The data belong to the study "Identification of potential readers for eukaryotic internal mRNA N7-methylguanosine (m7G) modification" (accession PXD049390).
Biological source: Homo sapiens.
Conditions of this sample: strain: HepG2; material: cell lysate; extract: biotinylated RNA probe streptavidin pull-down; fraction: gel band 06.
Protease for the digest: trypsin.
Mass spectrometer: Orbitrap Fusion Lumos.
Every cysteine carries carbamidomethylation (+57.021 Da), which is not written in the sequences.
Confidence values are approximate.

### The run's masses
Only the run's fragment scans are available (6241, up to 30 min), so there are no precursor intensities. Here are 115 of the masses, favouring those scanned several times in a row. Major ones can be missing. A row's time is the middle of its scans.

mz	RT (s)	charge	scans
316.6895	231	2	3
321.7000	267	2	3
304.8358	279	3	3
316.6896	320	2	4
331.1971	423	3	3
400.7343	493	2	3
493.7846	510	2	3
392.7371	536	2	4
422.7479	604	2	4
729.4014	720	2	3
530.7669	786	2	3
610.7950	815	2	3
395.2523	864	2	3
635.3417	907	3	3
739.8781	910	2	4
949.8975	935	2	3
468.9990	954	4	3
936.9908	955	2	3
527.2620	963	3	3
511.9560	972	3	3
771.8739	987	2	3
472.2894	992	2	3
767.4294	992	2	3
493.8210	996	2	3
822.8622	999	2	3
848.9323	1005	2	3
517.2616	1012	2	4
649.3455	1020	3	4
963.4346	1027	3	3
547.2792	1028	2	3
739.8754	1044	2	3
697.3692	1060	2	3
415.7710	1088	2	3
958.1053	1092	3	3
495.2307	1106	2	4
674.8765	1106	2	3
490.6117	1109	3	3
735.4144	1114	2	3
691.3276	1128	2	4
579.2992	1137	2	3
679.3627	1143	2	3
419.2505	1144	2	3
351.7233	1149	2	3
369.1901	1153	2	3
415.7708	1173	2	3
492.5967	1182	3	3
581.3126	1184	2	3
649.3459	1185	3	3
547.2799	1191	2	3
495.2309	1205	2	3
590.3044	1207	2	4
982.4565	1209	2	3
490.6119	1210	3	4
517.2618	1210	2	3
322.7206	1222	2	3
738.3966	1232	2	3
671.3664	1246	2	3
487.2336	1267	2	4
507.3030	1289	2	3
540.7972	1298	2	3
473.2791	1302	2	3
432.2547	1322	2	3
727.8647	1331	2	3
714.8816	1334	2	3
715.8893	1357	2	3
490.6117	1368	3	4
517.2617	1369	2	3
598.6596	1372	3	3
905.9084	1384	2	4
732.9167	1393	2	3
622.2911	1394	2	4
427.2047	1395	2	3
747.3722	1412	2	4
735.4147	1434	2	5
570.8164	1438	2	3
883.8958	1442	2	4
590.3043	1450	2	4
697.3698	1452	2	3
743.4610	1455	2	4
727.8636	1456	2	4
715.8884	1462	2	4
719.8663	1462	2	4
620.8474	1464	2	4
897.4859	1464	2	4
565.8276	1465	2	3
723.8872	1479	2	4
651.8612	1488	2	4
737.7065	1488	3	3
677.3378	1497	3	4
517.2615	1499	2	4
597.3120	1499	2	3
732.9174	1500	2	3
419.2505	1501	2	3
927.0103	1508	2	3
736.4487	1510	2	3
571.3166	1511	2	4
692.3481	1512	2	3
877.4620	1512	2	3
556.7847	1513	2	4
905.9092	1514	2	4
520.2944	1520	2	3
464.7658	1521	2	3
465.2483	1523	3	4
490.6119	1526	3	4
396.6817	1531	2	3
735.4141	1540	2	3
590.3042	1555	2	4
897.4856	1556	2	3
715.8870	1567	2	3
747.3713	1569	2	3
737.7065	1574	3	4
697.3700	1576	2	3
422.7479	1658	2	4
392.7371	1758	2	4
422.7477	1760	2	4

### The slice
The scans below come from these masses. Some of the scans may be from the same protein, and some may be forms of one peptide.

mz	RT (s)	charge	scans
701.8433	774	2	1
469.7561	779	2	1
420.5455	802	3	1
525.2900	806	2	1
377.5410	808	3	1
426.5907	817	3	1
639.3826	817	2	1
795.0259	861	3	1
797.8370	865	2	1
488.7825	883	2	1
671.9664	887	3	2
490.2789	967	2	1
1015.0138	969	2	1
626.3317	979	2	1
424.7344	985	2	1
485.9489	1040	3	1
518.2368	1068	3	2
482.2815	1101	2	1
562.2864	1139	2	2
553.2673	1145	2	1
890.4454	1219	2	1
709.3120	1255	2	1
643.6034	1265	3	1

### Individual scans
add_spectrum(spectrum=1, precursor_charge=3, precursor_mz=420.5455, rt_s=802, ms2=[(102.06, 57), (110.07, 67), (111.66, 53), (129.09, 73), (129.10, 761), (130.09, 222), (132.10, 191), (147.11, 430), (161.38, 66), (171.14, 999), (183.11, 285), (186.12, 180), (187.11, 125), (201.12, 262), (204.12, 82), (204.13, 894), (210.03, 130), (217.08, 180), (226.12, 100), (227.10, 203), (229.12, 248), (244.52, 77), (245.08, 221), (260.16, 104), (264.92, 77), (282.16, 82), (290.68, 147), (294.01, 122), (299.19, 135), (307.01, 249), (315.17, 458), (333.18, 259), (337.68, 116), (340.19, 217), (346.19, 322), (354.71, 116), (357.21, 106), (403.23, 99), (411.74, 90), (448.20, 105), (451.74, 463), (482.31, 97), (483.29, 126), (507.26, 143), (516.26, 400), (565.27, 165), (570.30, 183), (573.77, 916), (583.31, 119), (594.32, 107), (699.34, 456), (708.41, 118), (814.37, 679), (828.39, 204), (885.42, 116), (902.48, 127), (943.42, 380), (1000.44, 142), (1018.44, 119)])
Call: LDELRGQDEGK
Est. probability: 99%
From: Surfeit locus protein 6 (SURF6, O75683)
Peak identities: 573.77 (y10++); 204.13 (y2); 129.10 (y1-H2O); 451.74 (y8++); 315.17 (y3-H2O); 147.11 (y1); 516.26 (y9++); 201.12 (a2); 333.18 (y3); 229.12 (b2); 130.09 (y1-NH3); 186.12 (y2-H2O); 565.27 (y10-NH3++); 507.26 (y9-H2O++); 902.48 (y8); 187.11 (y2-NH3); 102.06 (imm. E)

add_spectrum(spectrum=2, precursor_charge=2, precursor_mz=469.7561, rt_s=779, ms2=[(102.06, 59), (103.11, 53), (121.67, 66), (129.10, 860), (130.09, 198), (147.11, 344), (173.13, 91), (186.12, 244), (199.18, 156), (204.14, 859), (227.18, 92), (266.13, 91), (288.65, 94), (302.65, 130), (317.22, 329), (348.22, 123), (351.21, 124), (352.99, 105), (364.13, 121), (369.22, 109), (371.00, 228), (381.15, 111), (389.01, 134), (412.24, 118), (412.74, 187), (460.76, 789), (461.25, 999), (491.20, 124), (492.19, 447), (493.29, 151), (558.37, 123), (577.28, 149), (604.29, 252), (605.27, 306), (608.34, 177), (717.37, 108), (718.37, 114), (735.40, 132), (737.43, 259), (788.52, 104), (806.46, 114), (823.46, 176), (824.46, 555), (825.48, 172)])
Call: QDHQILGK
Est. probability: 98%
From: TATA box-binding protein-associated factor RNA polymerase I subunit A (TAF1A, Q15573)
Peak identities: 461.25 (precursor-NH3++); 129.10 (y1-H2O); 204.14 (y2); 460.76 (precursor-H2O++); 492.19 (b4-NH3); 147.11 (y1); 317.22 (y3); 605.27 (b5-NH3); 604.29 (b5-H2O); 186.12 (y2-H2O); 130.09 (y1-NH3); 302.65 (b5-H2O++); 491.20 (b4-H2O); 348.22 (y6++); 558.37 (y5); 364.13 (b3-NH3); 718.37 (b6-NH3); 381.15 (b3); 717.37 (b6-H2O); 266.13 (int. HQ)

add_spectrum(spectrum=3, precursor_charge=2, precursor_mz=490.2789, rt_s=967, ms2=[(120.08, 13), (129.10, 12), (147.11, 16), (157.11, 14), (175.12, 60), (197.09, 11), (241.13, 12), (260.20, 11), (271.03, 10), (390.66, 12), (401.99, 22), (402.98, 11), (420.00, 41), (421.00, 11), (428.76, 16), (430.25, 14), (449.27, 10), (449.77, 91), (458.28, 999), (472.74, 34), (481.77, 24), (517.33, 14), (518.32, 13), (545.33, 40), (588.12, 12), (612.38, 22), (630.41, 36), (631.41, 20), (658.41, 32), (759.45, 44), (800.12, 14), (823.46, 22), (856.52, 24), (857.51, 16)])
Call: RFAAVIM[Oxidation]R
Est. probability: 90%
From: TATA-box-binding protein (TBP, P20226) (or a close relative)
Peak identities: 458.28 (precursor-CH4SO++); 175.12 (y1); 759.45 (y7-CH4SO); 545.33 (b5); 630.41 (a6); 658.41 (b6); 481.77 (precursor-NH3++); 823.46 (y7); 612.38 (y6-CH4SO); 157.11 (y1-H2O); 517.33 (a5); 120.08 (imm. F)

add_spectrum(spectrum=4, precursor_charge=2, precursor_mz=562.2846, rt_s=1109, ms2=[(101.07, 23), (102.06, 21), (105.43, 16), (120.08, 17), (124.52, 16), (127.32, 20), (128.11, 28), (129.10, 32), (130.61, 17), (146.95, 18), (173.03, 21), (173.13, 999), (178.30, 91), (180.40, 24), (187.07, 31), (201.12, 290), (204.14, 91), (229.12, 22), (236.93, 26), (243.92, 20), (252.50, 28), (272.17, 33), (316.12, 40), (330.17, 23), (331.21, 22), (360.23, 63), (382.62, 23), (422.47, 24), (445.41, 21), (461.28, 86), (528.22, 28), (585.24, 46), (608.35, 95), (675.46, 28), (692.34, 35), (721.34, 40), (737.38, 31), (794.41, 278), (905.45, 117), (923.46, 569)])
Call: TVEGEFTGVGK
Est. probability: 99%
From: 28S rRNA (uridine-N(3))-methyltransferase (SPOUT1, Q5T280)
Peak identities: 173.13 (a2); 923.46 (y9); 201.12 (b2); 794.41 (y8); 905.45 (y9-H2O); 608.35 (y6); 204.14 (y2); 461.28 (y5); 360.23 (y4); 316.12 (int. EGE); 129.10 (y1-H2O); 737.38 (y7); 187.07 (int. EG); 330.17 (b3); 229.12 (int. VE); 102.06 (imm. E); 120.08 (imm. F)

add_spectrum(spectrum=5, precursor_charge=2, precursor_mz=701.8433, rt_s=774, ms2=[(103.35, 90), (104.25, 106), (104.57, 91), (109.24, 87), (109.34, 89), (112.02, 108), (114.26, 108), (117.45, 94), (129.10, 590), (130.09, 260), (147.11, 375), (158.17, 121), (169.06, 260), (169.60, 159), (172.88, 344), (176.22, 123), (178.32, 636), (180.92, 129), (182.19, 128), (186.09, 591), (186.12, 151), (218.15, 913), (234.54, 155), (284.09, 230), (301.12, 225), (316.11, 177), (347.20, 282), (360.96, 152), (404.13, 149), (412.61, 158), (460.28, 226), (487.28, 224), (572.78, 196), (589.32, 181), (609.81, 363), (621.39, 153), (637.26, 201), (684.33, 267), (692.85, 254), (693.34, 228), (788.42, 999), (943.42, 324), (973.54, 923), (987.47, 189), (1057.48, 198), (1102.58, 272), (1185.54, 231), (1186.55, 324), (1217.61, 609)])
Call: GQDEGKAQELEAK
Est. probability: 99%
From: Surfeit locus protein 6 (SURF6, O75683)
Peak identities: 788.42 (y7); 973.54 (y9); 218.15 (y2); 1217.61 (y11); 186.09 (b2); 129.10 (y1-H2O); 147.11 (y1); 1186.55 (b11 13C); 943.42 (b9); 347.20 (y3); 1102.58 (y10); 169.06 (b2-NH3); 130.09 (y1-NH3); 1185.54 (b11); 284.09 (b3-NH3); 693.34 (precursor-NH3++); 460.28 (y4); 301.12 (b3); 487.28 (y9++); 589.32 (y5); 186.12 (int. GK)

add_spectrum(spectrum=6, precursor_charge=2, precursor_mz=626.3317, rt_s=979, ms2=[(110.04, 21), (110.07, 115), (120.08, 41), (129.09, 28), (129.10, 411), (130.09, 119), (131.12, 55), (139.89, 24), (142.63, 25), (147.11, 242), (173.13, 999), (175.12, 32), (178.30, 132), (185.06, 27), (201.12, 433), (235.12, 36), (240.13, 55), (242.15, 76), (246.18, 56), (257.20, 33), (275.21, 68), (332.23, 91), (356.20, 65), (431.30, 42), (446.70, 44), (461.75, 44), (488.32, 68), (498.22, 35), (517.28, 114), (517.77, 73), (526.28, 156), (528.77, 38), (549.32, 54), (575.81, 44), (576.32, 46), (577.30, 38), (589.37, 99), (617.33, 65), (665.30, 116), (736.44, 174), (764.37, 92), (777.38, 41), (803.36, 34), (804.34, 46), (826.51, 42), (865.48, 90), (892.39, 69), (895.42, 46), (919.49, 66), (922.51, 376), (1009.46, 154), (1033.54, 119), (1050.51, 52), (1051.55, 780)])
Relative to scan 4, the neutral mass is about 128.09 Da heavier. The peaks in common include that scan's b2. Moved by the same mass: scan 4's y2 to 332.23 (y3 here), y4 to 488.32 (y5 here), y5 to 589.37 (y6 here), y6 to 736.44 (y7 here), y7 to 865.48 (y8 here).
Call: TVEGEFTGVGKK
Est. probability: 99%
From: 28S rRNA (uridine-N(3))-methyltransferase (SPOUT1, Q5T280)
Peak identities: 173.13 (a2); 1051.55 (y10); 201.12 (b2); 129.10 (y1-H2O); 922.51 (y9); 147.11 (y1); 736.44 (y7); 526.28 (y10++); 130.09 (y1-NH3); 1033.54 (y10-H2O); 517.28 (y10-H2O++); 589.37 (y6); 764.37 (b7); 332.23 (y3); 865.48 (y8); 517.77 (y10-NH3++); 488.32 (y5); 275.21 (y2); 617.33 (precursor-H2O++); 575.81 (y11++); 461.75 (y9++); 431.30 (y4); 120.08 (imm. F); 498.22 (b5-H2O); 803.36 (b8-H2O)

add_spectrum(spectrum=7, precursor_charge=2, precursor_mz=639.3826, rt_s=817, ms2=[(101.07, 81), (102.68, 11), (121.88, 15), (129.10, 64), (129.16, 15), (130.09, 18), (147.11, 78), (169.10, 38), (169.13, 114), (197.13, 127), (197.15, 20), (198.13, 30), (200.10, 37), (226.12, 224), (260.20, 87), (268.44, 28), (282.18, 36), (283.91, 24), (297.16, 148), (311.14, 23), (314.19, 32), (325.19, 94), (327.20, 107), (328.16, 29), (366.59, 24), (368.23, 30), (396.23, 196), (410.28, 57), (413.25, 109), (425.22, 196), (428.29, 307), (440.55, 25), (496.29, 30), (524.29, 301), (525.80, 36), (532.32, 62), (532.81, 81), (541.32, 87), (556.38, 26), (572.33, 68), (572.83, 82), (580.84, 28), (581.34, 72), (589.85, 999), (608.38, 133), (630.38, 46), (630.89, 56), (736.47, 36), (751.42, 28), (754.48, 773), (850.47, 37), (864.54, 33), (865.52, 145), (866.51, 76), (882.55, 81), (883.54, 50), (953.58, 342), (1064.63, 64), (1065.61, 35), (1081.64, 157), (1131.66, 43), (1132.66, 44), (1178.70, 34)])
Call: VPQAQPTKPALK
Est. probability: 99%
From: Double-stranded RNA-binding protein Staufen homolog 1 (STAU1, O95793)
Peak identities: 589.85 (y11++); 754.48 (y7); 953.58 (y9); 428.29 (y4); 524.29 (b5); 226.12 (int. PQ); 425.22 (int. PQAQ); 396.23 (b4); 1081.64 (y10); 297.16 (int. PQA); 865.52 (y8-NH3); 608.38 (int. PTKPAL); 197.13 (b2); 169.13 (a2); 327.20 (int. PTK); 325.19 (b3); 541.32 (y10++); 260.20 (y2); 532.81 (y10-NH3++); 101.07 (imm. Q); 882.55 (y8); 147.11 (y1); 581.34 (y11-NH3++); 129.10 (y1-H2O); 1064.63 (y10-NH3); 532.32 (y10-H2O++); 410.28 (y4-H2O); 630.89 (precursor-H2O++ 13C); 630.38 (precursor-H2O++); 1132.66 (b11 13C); 1131.66 (b11); 169.10 (int. PA); 850.47 (b8); 200.10 (int. QA); 736.47 (y7-H2O); 282.18 (int. PAL); 1178.70 (y11); 864.54 (y8-H2O); 198.13 (int. PQ-CO); 496.29 (a5); 368.23 (a4); 328.16 (int. QAQ); 580.84 (y11-H2O++); 556.38 (y5); 130.09 (y1-NH3)

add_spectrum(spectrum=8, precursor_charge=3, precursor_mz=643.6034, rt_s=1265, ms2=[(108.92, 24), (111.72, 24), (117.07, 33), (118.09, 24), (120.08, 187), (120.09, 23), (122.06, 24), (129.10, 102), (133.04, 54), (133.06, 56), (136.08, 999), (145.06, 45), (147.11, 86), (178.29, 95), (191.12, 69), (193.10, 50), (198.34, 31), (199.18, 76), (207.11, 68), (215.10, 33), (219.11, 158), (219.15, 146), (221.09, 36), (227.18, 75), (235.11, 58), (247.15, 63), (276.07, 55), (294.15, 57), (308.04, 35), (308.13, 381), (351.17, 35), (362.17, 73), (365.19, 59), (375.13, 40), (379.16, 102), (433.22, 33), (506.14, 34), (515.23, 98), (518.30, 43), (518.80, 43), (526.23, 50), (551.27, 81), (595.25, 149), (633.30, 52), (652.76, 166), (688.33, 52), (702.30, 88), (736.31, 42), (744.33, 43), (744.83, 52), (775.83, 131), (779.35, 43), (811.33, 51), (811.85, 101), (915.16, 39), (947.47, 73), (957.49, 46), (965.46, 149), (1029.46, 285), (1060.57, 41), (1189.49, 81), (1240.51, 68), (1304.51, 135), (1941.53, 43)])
Call: SGYAFVDCPDEHWAM[Oxidation]K
Est. probability: 99%
From: Insulin-like growth factor 2 mRNA-binding protein 1 (IGF2BP1, Q9NZI8)
Peak identities: 136.08 (imm. Y); 308.13 (b3); 1029.46 (y8); 120.08 (imm. F); 652.76 (y10++); 219.11 (int. AF); 965.46 (y8-CH4SO); 595.25 (y9++); 219.15 (int. FV-CO); 1304.51 (y10); 775.83 (y12++); 379.16 (b4); 129.10 (y1-H2O); 515.23 (y8++); 702.30 (y11++); 147.11 (y1); 1189.49 (y9); 551.27 (y4); 362.17 (int. FVD); 191.12 (int. AF-CO); 207.11 (int. YA-CO); 1240.51 (y10-CH4SO); 247.15 (int. FV); 365.19 (y3); 235.11 (int. YA); 294.15 (y2); 276.07 (int. DC); 133.04 (imm. C(cam)); 688.33 (y5); 811.33 (y13++); 526.23 (b5); 193.10 (int. GY-CO); 145.06 (b2); 779.35 (y13-CH4SO++); 736.31 (int. PDEHWA); 375.13 (int. VDC); 221.09 (int. GY); 215.10 (int. VD); 117.07 (a2)

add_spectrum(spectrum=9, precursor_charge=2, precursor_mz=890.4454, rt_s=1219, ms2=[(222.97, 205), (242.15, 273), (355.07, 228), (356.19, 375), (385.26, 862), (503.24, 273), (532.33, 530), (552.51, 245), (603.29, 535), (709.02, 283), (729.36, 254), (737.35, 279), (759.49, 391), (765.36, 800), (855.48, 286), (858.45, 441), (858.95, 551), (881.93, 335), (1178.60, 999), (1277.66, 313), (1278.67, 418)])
Call: IQNM[Oxidation]VGSCDVKFPIR
Est. probability: 99%
From: TATA-box-binding protein (TBP, P20226)
Peak identities: 1178.60 (y10); 385.26 (y3); 858.95 (precursor-CH4SO++ 13C); 532.33 (y4); 858.45 (precursor-CH4SO++); 759.49 (y6); 356.19 (b3); 242.15 (b2)

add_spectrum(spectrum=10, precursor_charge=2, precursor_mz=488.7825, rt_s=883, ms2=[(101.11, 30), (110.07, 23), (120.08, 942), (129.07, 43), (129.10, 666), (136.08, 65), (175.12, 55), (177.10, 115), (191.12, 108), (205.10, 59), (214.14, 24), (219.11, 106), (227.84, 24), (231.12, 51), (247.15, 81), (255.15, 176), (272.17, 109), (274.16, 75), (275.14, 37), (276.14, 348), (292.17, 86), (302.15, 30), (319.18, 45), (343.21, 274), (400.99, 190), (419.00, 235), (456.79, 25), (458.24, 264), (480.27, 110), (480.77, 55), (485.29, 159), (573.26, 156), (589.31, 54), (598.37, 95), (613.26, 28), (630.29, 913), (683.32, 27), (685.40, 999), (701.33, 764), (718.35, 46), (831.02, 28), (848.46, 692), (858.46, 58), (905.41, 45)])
Call: KYSIVNPR
Est. probability: 99%
From: TATA box-binding protein-associated factor RNA polymerase I subunit A (TAF1A, Q15573)
Peak identities: 685.40 (y6); 848.46 (y7); 255.15 (y2-NH3); 485.29 (y4); 480.27 (precursor-NH3++); 272.17 (y2); 598.37 (y5); 292.17 (b2); 274.16 (b2-H2O); 136.08 (imm. Y); 175.12 (y1); 275.14 (b2-NH3); 101.11 (a1)

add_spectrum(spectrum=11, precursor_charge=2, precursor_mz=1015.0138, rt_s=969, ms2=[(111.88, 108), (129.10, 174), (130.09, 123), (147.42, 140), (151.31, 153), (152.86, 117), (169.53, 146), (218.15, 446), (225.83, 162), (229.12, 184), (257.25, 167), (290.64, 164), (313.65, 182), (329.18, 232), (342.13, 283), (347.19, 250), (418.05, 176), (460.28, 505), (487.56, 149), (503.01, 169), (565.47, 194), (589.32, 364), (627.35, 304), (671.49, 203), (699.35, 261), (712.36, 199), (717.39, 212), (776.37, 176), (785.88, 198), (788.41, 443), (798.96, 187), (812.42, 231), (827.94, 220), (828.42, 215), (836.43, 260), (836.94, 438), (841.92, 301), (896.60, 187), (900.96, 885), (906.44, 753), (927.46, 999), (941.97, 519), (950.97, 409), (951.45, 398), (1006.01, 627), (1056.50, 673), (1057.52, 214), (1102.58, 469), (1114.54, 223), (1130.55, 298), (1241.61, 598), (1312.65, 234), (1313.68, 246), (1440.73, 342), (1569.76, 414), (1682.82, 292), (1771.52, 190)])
Against scan 5, this peptide measures about 626.34 Da heavier. The peaks in common include scan 5's y2, y3, y4, y5, y7 and y10. Moved by the same mass: scan 5's b2 to 812.42 (b7 here), b3 to 927.46 (b8 here), b9 to 1569.76 (b14 here).
Call: LDELRGQDEGKAQELEAK
Est. probability: 99%
From: Surfeit locus protein 6 (SURF6, O75683)
Peak identities: 927.46 (b8); 900.96 (y16++); 906.44 (b16++); 1056.50 (b9); 1006.01 (precursor-H2O++); 1241.61 (b11); 941.97 (b17++); 460.28 (y4); 1102.58 (y10); 218.15 (y2); 788.41 (y7); 836.94 (y15++ 13C); 1569.76 (b14); 589.32 (y5); 627.35 (b5); 841.92 (b15++); 1682.82 (b15); 836.43 (y15++); 347.19 (y3); 1312.65 (b12); 329.18 (y3-H2O); 812.42 (b7); 827.94 (y15-NH3++); 717.39 (y6); 229.12 (b2); 776.37 (b14-H2O++); 129.10 (y1-H2O); 130.09 (y1-NH3)

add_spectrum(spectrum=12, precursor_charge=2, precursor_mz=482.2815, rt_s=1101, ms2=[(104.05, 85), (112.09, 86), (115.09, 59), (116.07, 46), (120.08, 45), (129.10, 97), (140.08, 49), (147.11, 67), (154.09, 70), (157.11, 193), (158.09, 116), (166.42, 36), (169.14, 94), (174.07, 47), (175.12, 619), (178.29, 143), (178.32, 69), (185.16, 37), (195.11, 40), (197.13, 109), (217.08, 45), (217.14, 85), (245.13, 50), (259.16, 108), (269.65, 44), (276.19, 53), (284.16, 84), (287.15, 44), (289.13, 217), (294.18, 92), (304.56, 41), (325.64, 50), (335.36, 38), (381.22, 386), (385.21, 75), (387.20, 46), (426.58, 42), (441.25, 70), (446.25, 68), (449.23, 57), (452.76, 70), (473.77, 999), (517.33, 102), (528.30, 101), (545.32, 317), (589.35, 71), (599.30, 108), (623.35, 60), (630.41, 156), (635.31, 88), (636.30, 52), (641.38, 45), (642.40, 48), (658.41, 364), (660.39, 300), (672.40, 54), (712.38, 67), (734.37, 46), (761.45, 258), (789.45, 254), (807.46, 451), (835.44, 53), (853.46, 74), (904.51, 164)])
Relative to scan 3, this peptide measures about 15.99 Da lighter. The peaks in common include that scan's b5, b6 and y1. Shifted by that mass: that scan's y7 to 807.46.
Call: RFAAVIMR
Est. probability: 99%
From: TATA-box-binding protein (TBP, P20226) (or a close relative)
Peak identities: 473.77 (precursor-NH3++); 175.12 (y1); 807.46 (y7); 658.41 (b6); 545.32 (b5); 660.39 (y6); 761.45 (a7); 789.45 (b7); 289.13 (y2-NH3); 157.11 (y1-H2O); 630.41 (a6); 158.09 (y1-NH3); 517.33 (a5); 528.30 (b5-NH3); 112.09 (imm. R-NH3); 104.05 (imm. M); 589.35 (y5); 446.25 (b4); 276.19 (a2); 120.08 (imm. F); 641.38 (b6-NH3); 287.15 (b2-NH3)

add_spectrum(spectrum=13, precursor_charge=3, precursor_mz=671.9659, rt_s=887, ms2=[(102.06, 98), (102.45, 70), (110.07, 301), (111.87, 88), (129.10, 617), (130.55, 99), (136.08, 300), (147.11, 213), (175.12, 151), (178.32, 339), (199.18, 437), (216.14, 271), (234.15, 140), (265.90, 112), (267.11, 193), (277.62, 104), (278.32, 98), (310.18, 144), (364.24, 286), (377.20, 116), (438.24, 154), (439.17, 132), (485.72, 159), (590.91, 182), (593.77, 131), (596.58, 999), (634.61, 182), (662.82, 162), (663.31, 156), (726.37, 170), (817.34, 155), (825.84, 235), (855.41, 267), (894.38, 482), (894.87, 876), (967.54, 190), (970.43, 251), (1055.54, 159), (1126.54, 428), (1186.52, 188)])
Call: IIHEDGYSEDECKQYK
Est. probability: 99%
From: Guanine nucleotide-binding protein G(i) subunit alpha-3 (GNAI3, P08754)
Peak identities: 596.58 (y14+++); 129.10 (y1-H2O); 894.38 (y14++); 199.18 (a2); 110.07 (imm. H); 136.08 (imm. Y); 364.24 (b3); 855.41 (y6); 970.43 (y7); 825.84 (y13++); 147.11 (y1); 1186.52 (y9); 726.37 (y5); 485.72 (y7++); 817.34 (y13-NH3++); 438.24 (y3); 310.18 (y2); 102.06 (imm. E)

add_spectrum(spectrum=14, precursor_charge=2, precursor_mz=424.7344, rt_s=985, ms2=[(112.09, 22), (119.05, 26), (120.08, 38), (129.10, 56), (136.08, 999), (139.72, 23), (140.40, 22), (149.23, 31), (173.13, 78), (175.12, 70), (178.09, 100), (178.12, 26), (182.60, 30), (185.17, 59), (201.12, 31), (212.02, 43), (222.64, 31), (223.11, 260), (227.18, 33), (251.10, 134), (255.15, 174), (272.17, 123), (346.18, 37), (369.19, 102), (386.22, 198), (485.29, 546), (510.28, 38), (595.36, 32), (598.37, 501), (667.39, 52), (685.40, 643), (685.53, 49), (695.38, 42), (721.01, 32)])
Against scan 10, the neutral mass is about 128.10 Da lighter. The peaks in common include that scan's y1, y2, y4, y5 and y6.
Call: YSIVNPR
Est. probability: 99%
From: TATA box-binding protein-associated factor RNA polymerase I subunit A (TAF1A, Q15573)
Peak identities: 136.08 (imm. Y); 685.40 (y6); 485.29 (y4); 598.37 (y5); 223.11 (a2); 386.22 (y3); 255.15 (y2-NH3); 251.10 (b2); 272.17 (y2); 369.19 (y3-NH3); 173.13 (int. SI-CO); 175.12 (y1); 667.39 (y6-H2O); 346.18 (b3-H2O); 201.12 (int. SI); 112.09 (imm. R-NH3)

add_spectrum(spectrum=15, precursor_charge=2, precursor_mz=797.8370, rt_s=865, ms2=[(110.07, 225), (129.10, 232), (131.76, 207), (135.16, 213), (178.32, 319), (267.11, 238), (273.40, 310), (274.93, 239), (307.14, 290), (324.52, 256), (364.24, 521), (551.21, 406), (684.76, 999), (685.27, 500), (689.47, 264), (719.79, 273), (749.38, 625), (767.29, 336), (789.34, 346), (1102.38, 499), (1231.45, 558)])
Against scan 13, this peptide measures about 419.22 Da lighter. Shared peaks include that scan's b3. Shifted by that mass, divided by the ion's charge: scan 13's y7 to 551.21 (y4 here), y9 to 767.29 (y6 here), y14++ to 684.76 (y11++ here).
Call: IIHEDGYSEDECK
Est. probability: 99%
From: Guanine nucleotide-binding protein G(i) subunit alpha-3 (GNAI3, P08754)
Peak identities: 684.76 (y11++); 1231.45 (y10); 364.24 (b3); 1102.38 (y9); 551.21 (y4); 789.34 (precursor-NH3++); 767.29 (y6); 307.14 (y2); 267.11 (int. HE); 129.10 (y1-H2O); 110.07 (imm. H)

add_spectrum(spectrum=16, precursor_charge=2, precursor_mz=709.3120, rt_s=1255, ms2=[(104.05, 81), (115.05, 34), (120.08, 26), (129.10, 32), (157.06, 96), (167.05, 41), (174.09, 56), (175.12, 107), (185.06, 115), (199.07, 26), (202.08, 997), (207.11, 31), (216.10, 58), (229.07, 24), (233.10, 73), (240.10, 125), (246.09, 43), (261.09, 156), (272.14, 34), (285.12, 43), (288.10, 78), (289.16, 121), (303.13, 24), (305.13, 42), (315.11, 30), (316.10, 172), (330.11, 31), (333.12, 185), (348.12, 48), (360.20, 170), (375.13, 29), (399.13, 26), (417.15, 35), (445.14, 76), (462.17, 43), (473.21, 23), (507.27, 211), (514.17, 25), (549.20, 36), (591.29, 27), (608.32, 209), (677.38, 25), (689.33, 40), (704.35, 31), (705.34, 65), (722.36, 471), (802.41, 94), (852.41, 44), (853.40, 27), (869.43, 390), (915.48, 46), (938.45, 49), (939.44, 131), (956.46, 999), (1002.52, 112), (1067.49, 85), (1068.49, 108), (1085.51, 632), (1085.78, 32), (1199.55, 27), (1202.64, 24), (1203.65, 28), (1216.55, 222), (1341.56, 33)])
Call: SNMESFNTFANR
Est. probability: 99%
From: TATA box-binding protein-associated factor RNA polymerase I subunit A (TAF1A, Q15573)
Peak identities: 956.46 (y8); 202.08 (b2); 1085.51 (y9); 722.36 (y6); 869.43 (y7); 1216.55 (y10); 507.27 (y4); 608.32 (y5); 333.12 (b3); 316.10 (b3-NH3); 360.20 (y3); 261.09 (int. ME); 939.44 (y8-NH3); 289.16 (y2); 185.06 (b2-NH3); 1068.49 (y9-H2O 13C); 175.12 (y1); 1067.49 (y9-H2O); 104.05 (imm. M); 445.14 (b4-NH3); 233.10 (int. ME-CO); 705.34 (y6-NH3); 216.10 (int. NT); 174.09 (a2); 938.45 (y8-H2O); 348.12 (int. MES); 852.41 (y7-NH3); 246.09 (int. NM); 462.17 (b4); 305.13 (a3); 549.20 (b5); 272.14 (y2-NH3); 330.11 (int. MES-H2O); 704.35 (y6-H2O); 315.11 (b3-H2O); 375.13 (int. NME); 591.29 (y5-NH3); 120.08 (imm. F)

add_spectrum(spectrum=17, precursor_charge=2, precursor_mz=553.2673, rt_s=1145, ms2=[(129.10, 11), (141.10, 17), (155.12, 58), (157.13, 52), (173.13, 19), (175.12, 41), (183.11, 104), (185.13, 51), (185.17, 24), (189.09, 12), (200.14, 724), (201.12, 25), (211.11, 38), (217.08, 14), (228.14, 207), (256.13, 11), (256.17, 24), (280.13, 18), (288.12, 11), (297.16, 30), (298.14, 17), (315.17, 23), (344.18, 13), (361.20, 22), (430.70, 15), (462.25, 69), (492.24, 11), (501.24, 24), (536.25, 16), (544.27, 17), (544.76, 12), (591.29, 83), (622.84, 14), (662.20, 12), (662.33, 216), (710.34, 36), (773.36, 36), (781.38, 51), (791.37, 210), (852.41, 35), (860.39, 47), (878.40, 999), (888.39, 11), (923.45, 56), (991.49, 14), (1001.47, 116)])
Call: NLSEAETWR
Est. probability: 99%
From: TATA box-binding protein-associated factor RNA polymerase I subunit A (TAF1A, Q15573)
Peak identities: 878.40 (y7); 200.14 (a2); 662.33 (y5); 791.37 (y6); 228.14 (b2); 183.11 (int. LS-H2O); 591.29 (y4); 462.25 (y3); 860.39 (y7-H2O); 175.12 (y1); 211.11 (b2-NH3); 773.36 (y6-H2O); 297.16 (b3-H2O); 201.12 (int. LS); 315.17 (b3); 361.20 (y2); 173.13 (int. LS-CO); 298.14 (b3-NH3); 544.27 (precursor-H2O++); 430.70 (y7-H2O++); 991.49 (y8); 217.08 (int. SE); 344.18 (y2-NH3); 544.76 (precursor-NH3++); 189.09 (int. SE-CO); 288.12 (int. SEA)

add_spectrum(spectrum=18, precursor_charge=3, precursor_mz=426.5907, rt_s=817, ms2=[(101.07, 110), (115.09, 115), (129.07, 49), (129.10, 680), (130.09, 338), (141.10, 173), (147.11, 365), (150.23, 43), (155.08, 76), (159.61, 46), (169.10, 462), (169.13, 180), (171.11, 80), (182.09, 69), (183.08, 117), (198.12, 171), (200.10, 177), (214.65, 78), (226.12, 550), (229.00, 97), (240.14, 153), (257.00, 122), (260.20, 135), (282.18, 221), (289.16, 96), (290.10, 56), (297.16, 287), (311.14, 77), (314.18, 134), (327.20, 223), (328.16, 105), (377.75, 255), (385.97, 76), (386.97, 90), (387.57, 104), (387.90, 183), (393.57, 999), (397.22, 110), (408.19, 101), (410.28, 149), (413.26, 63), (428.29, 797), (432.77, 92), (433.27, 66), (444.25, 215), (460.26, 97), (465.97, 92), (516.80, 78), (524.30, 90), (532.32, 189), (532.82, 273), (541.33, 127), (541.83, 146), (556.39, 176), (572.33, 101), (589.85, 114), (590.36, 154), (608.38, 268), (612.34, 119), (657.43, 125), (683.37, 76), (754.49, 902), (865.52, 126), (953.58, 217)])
Same neutral mass as scan 7, in a different charge state and at about the same time. Recurring here: scan 7's y1, y2, y4, y5, y7, y9, y10++ and y11++.
Call: VPQAQPTKPALK
Est. probability: 99%
From: Double-stranded RNA-binding protein Staufen homolog 1 (STAU1, O95793)
Peak identities: 393.57 (y11+++); 754.49 (y7); 428.29 (y4); 129.10 (y1-H2O); 147.11 (y1); 130.09 (y1-NH3); 297.16 (int. PQA); 608.38 (int. PTKPAL); 377.75 (y7++); 327.20 (int. PTK); 282.18 (int. PAL); 953.58 (y9); 532.32 (y10-H2O++); 169.13 (a2); 556.39 (y5); 590.36 (y11++ 13C); 410.28 (y4-H2O); 541.83 (y10++ 13C); 260.20 (y2); 541.33 (y10++); 865.52 (y8-NH3); 657.43 (y6); 589.85 (y11++); 101.07 (imm. Q); 328.16 (int. QAQ); 432.77 (y8-H2O++); 214.65 (y4++); 433.27 (y8-NH3++)

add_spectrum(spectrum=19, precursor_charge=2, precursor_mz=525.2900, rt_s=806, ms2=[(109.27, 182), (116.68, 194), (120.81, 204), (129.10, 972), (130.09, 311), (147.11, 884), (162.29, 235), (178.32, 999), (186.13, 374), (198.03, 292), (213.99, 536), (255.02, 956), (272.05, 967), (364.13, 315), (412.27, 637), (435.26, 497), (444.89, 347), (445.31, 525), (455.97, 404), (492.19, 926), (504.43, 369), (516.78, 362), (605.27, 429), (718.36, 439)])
Call: [Gln->pyro-Glu]-QDHQILGKK
Est. probability: 99%
From: TATA box-binding protein-associated factor RNA polymerase I subunit A (TAF1A, Q15573)
Peak identities: 129.10 (y1-H2O); 492.19 (b4); 147.11 (y1); 412.27 (y7++); 445.31 (y4); 718.36 (b6); 605.27 (b5); 516.78 (precursor-NH3++); 364.13 (b3); 130.09 (y1-NH3)

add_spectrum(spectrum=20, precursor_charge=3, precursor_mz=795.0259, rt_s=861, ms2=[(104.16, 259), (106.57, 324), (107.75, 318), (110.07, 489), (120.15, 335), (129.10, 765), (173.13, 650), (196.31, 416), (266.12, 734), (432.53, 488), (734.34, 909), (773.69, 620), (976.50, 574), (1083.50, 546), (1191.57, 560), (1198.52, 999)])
Call: HQGVM[Oxidation]VGM[Oxidation]GQKDSYVGDEAQSK
Est. probability: 60%
From: Actin, cytoplasmic 2 (ACTG1, P63261) (or a close relative), if the peptide is right
Peak identities: 1198.52 (y11); 734.34 (y7); 129.10 (y1-H2O); 266.12 (b2); 773.69 (precursor-CH4SO+++); 1083.50 (y10); 110.07 (imm. H)

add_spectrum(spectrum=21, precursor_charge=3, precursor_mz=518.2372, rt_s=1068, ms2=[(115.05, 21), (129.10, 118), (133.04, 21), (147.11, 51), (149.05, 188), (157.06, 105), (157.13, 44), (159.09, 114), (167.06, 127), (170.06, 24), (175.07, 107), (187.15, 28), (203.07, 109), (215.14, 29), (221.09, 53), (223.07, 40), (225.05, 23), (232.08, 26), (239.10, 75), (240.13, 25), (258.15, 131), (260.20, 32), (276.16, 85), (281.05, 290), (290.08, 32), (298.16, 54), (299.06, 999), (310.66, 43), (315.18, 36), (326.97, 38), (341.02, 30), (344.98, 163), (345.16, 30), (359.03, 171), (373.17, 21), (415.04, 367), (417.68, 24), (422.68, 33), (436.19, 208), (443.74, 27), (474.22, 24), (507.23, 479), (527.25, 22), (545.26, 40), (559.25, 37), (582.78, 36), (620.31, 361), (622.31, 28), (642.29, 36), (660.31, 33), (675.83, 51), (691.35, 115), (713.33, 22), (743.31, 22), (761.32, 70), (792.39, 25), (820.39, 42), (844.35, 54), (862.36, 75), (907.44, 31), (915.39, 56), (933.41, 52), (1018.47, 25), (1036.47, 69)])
Call: SDWKEDTALACEK
Est. probability: 99%
From: TATA box-binding protein-associated factor RNA polymerase I subunit A (TAF1A, Q15573)
Peak identities: 507.23 (y4); 620.31 (y5); 436.19 (y3); 258.15 (y2-H2O); 129.10 (y1-H2O); 691.35 (y6); 159.09 (imm. W); 203.07 (b2); 175.07 (a2); 276.16 (y2); 862.36 (b7); 761.32 (b6); 1036.47 (y9); 915.39 (b8-H2O); 844.35 (b7-H2O); 933.41 (b8); 675.83 (y11++); 147.11 (y1); 310.66 (y5++); 559.25 (int. DWKE); 582.78 (y10++); 315.18 (int. WK); 422.68 (b7-H2O++); 290.08 (int. CE); 345.16 (int. LAC); 232.08 (int. AC); 792.39 (y7); 474.22 (int. KEDT); 743.31 (b6-H2O); 373.17 (int. KED); 133.04 (imm. C(cam))

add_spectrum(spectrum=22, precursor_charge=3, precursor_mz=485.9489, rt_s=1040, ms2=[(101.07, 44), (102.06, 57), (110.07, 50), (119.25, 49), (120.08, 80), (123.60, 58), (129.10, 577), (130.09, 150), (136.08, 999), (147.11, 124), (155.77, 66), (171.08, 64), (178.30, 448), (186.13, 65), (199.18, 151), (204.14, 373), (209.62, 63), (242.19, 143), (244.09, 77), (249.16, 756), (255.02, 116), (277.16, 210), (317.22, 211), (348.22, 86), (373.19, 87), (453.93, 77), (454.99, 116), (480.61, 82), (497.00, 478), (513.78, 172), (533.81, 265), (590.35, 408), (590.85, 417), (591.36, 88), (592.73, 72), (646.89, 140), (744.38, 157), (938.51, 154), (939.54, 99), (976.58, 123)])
Compared with scan 2, the neutral mass is about 517.33 Da heavier. The peaks in common include scan 2's y1, y2, y3 and y6++.
Call: YILKQDHQILGK
Est. probability: 99%
From: TATA box-binding protein-associated factor RNA polymerase I subunit A (TAF1A, Q15573)
Peak identities: 136.08 (imm. Y); 249.16 (a2); 129.10 (y1-H2O); 590.85 (y10++ 13C); 590.35 (y10++); 204.14 (y2); 533.81 (y9++); 317.22 (y3); 277.16 (b2); 513.78 (b8++); 938.51 (y8); 130.09 (y1-NH3); 242.19 (int. LK); 646.89 (y11++); 147.11 (y1); 348.22 (y6++); 244.09 (int. QD); 186.13 (y2-H2O); 110.07 (imm. H); 101.07 (imm. Q)

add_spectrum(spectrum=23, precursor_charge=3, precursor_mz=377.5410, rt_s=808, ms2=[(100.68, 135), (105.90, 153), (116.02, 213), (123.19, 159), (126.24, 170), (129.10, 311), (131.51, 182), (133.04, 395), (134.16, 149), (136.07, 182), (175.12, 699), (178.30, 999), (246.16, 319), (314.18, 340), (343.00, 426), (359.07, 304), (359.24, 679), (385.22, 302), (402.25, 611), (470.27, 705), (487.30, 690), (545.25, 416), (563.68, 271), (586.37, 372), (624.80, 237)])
Call: KGQACVQLAR
Est. probability: 99%
From: 28S rRNA (uridine-N(3))-methyltransferase (SPOUT1, Q5T280)
Peak identities: 470.27 (y4-NH3); 175.12 (y1); 487.30 (y4); 359.24 (y3); 545.25 (b5); 133.04 (imm. C(cam)); 586.37 (y5); 314.18 (b3); 246.16 (y2); 385.22 (b4)

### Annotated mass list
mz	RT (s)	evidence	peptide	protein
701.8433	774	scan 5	GQDEGKAQELEAK	SURF6
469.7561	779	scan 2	QDHQILGK	TAF1A
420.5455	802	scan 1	LDELRGQDEGK	SURF6
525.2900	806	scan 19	[Gln->pyro-Glu]-QDHQILGKK	TAF1A
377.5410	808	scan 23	KGQACVQLAR	SPOUT1
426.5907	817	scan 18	VPQAQPTKPALK	STAU1
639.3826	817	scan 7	VPQAQPTKPALK	STAU1
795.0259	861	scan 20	HQGVM[Oxidation]VGM[Oxidation]GQKDSYVGDEAQSK (uncertain)	ACTG1 (or a close relative), if the peptide is right
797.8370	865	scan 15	IIHEDGYSEDECK	GNAI3
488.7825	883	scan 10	KYSIVNPR	TAF1A
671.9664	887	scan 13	IIHEDGYSEDECKQYK	GNAI3
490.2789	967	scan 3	RFAAVIM[Oxidation]R	TBP (or a close relative)
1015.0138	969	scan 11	LDELRGQDEGKAQELEAK	SURF6
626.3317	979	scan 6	TVEGEFTGVGKK	SPOUT1
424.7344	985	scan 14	YSIVNPR	TAF1A
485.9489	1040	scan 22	YILKQDHQILGK	TAF1A
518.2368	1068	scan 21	SDWKEDTALACEK	TAF1A
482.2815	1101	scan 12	RFAAVIMR	TBP (or a close relative)
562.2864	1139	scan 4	TVEGEFTGVGK	SPOUT1
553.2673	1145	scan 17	NLSEAETWR	TAF1A
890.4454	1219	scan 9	IQNM[Oxidation]VGSCDVKFPIR	TBP
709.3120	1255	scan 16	SNMESFNTFANR	TAF1A
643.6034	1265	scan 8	SGYAFVDCPDEHWAM[Oxidation]K	IGF2BP1

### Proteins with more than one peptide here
- Scans 1, 5 and 11: 3 peptides of Surfeit locus protein 6 (SURF6, O75683). These scans cover residues 250-267 of its 361 residues.
- Scans 2, 10, 14, 16, 17, 19, 21 and 22: 8 peptides of TATA box-binding protein-associated factor RNA polymerase I subunit A (TAF1A, Q15573). These scans cover residues 113-124, 156-164, 391-403, 420-432 and 442-449 of its 450 residues.
- Scans 3, 9 and 12: 2 peptides of TATA-box-binding protein (TBP, P20226). These scans cover residues 196-203 and 255-269 of its 339 residues. 1 of the peptides could also come from a close relative.
- Scans 4, 6 and 23: 3 peptides of 28S rRNA (uridine-N(3))-methyltransferase (SPOUT1, Q5T280). These scans cover residues 124-144 of its 376 residues.
- Scans 13 and 15: 2 peptides of Guanine nucleotide-binding protein G(i) subunit alpha-3 (GNAI3, P08754). These scans cover residues 55-70 of its 354 residues.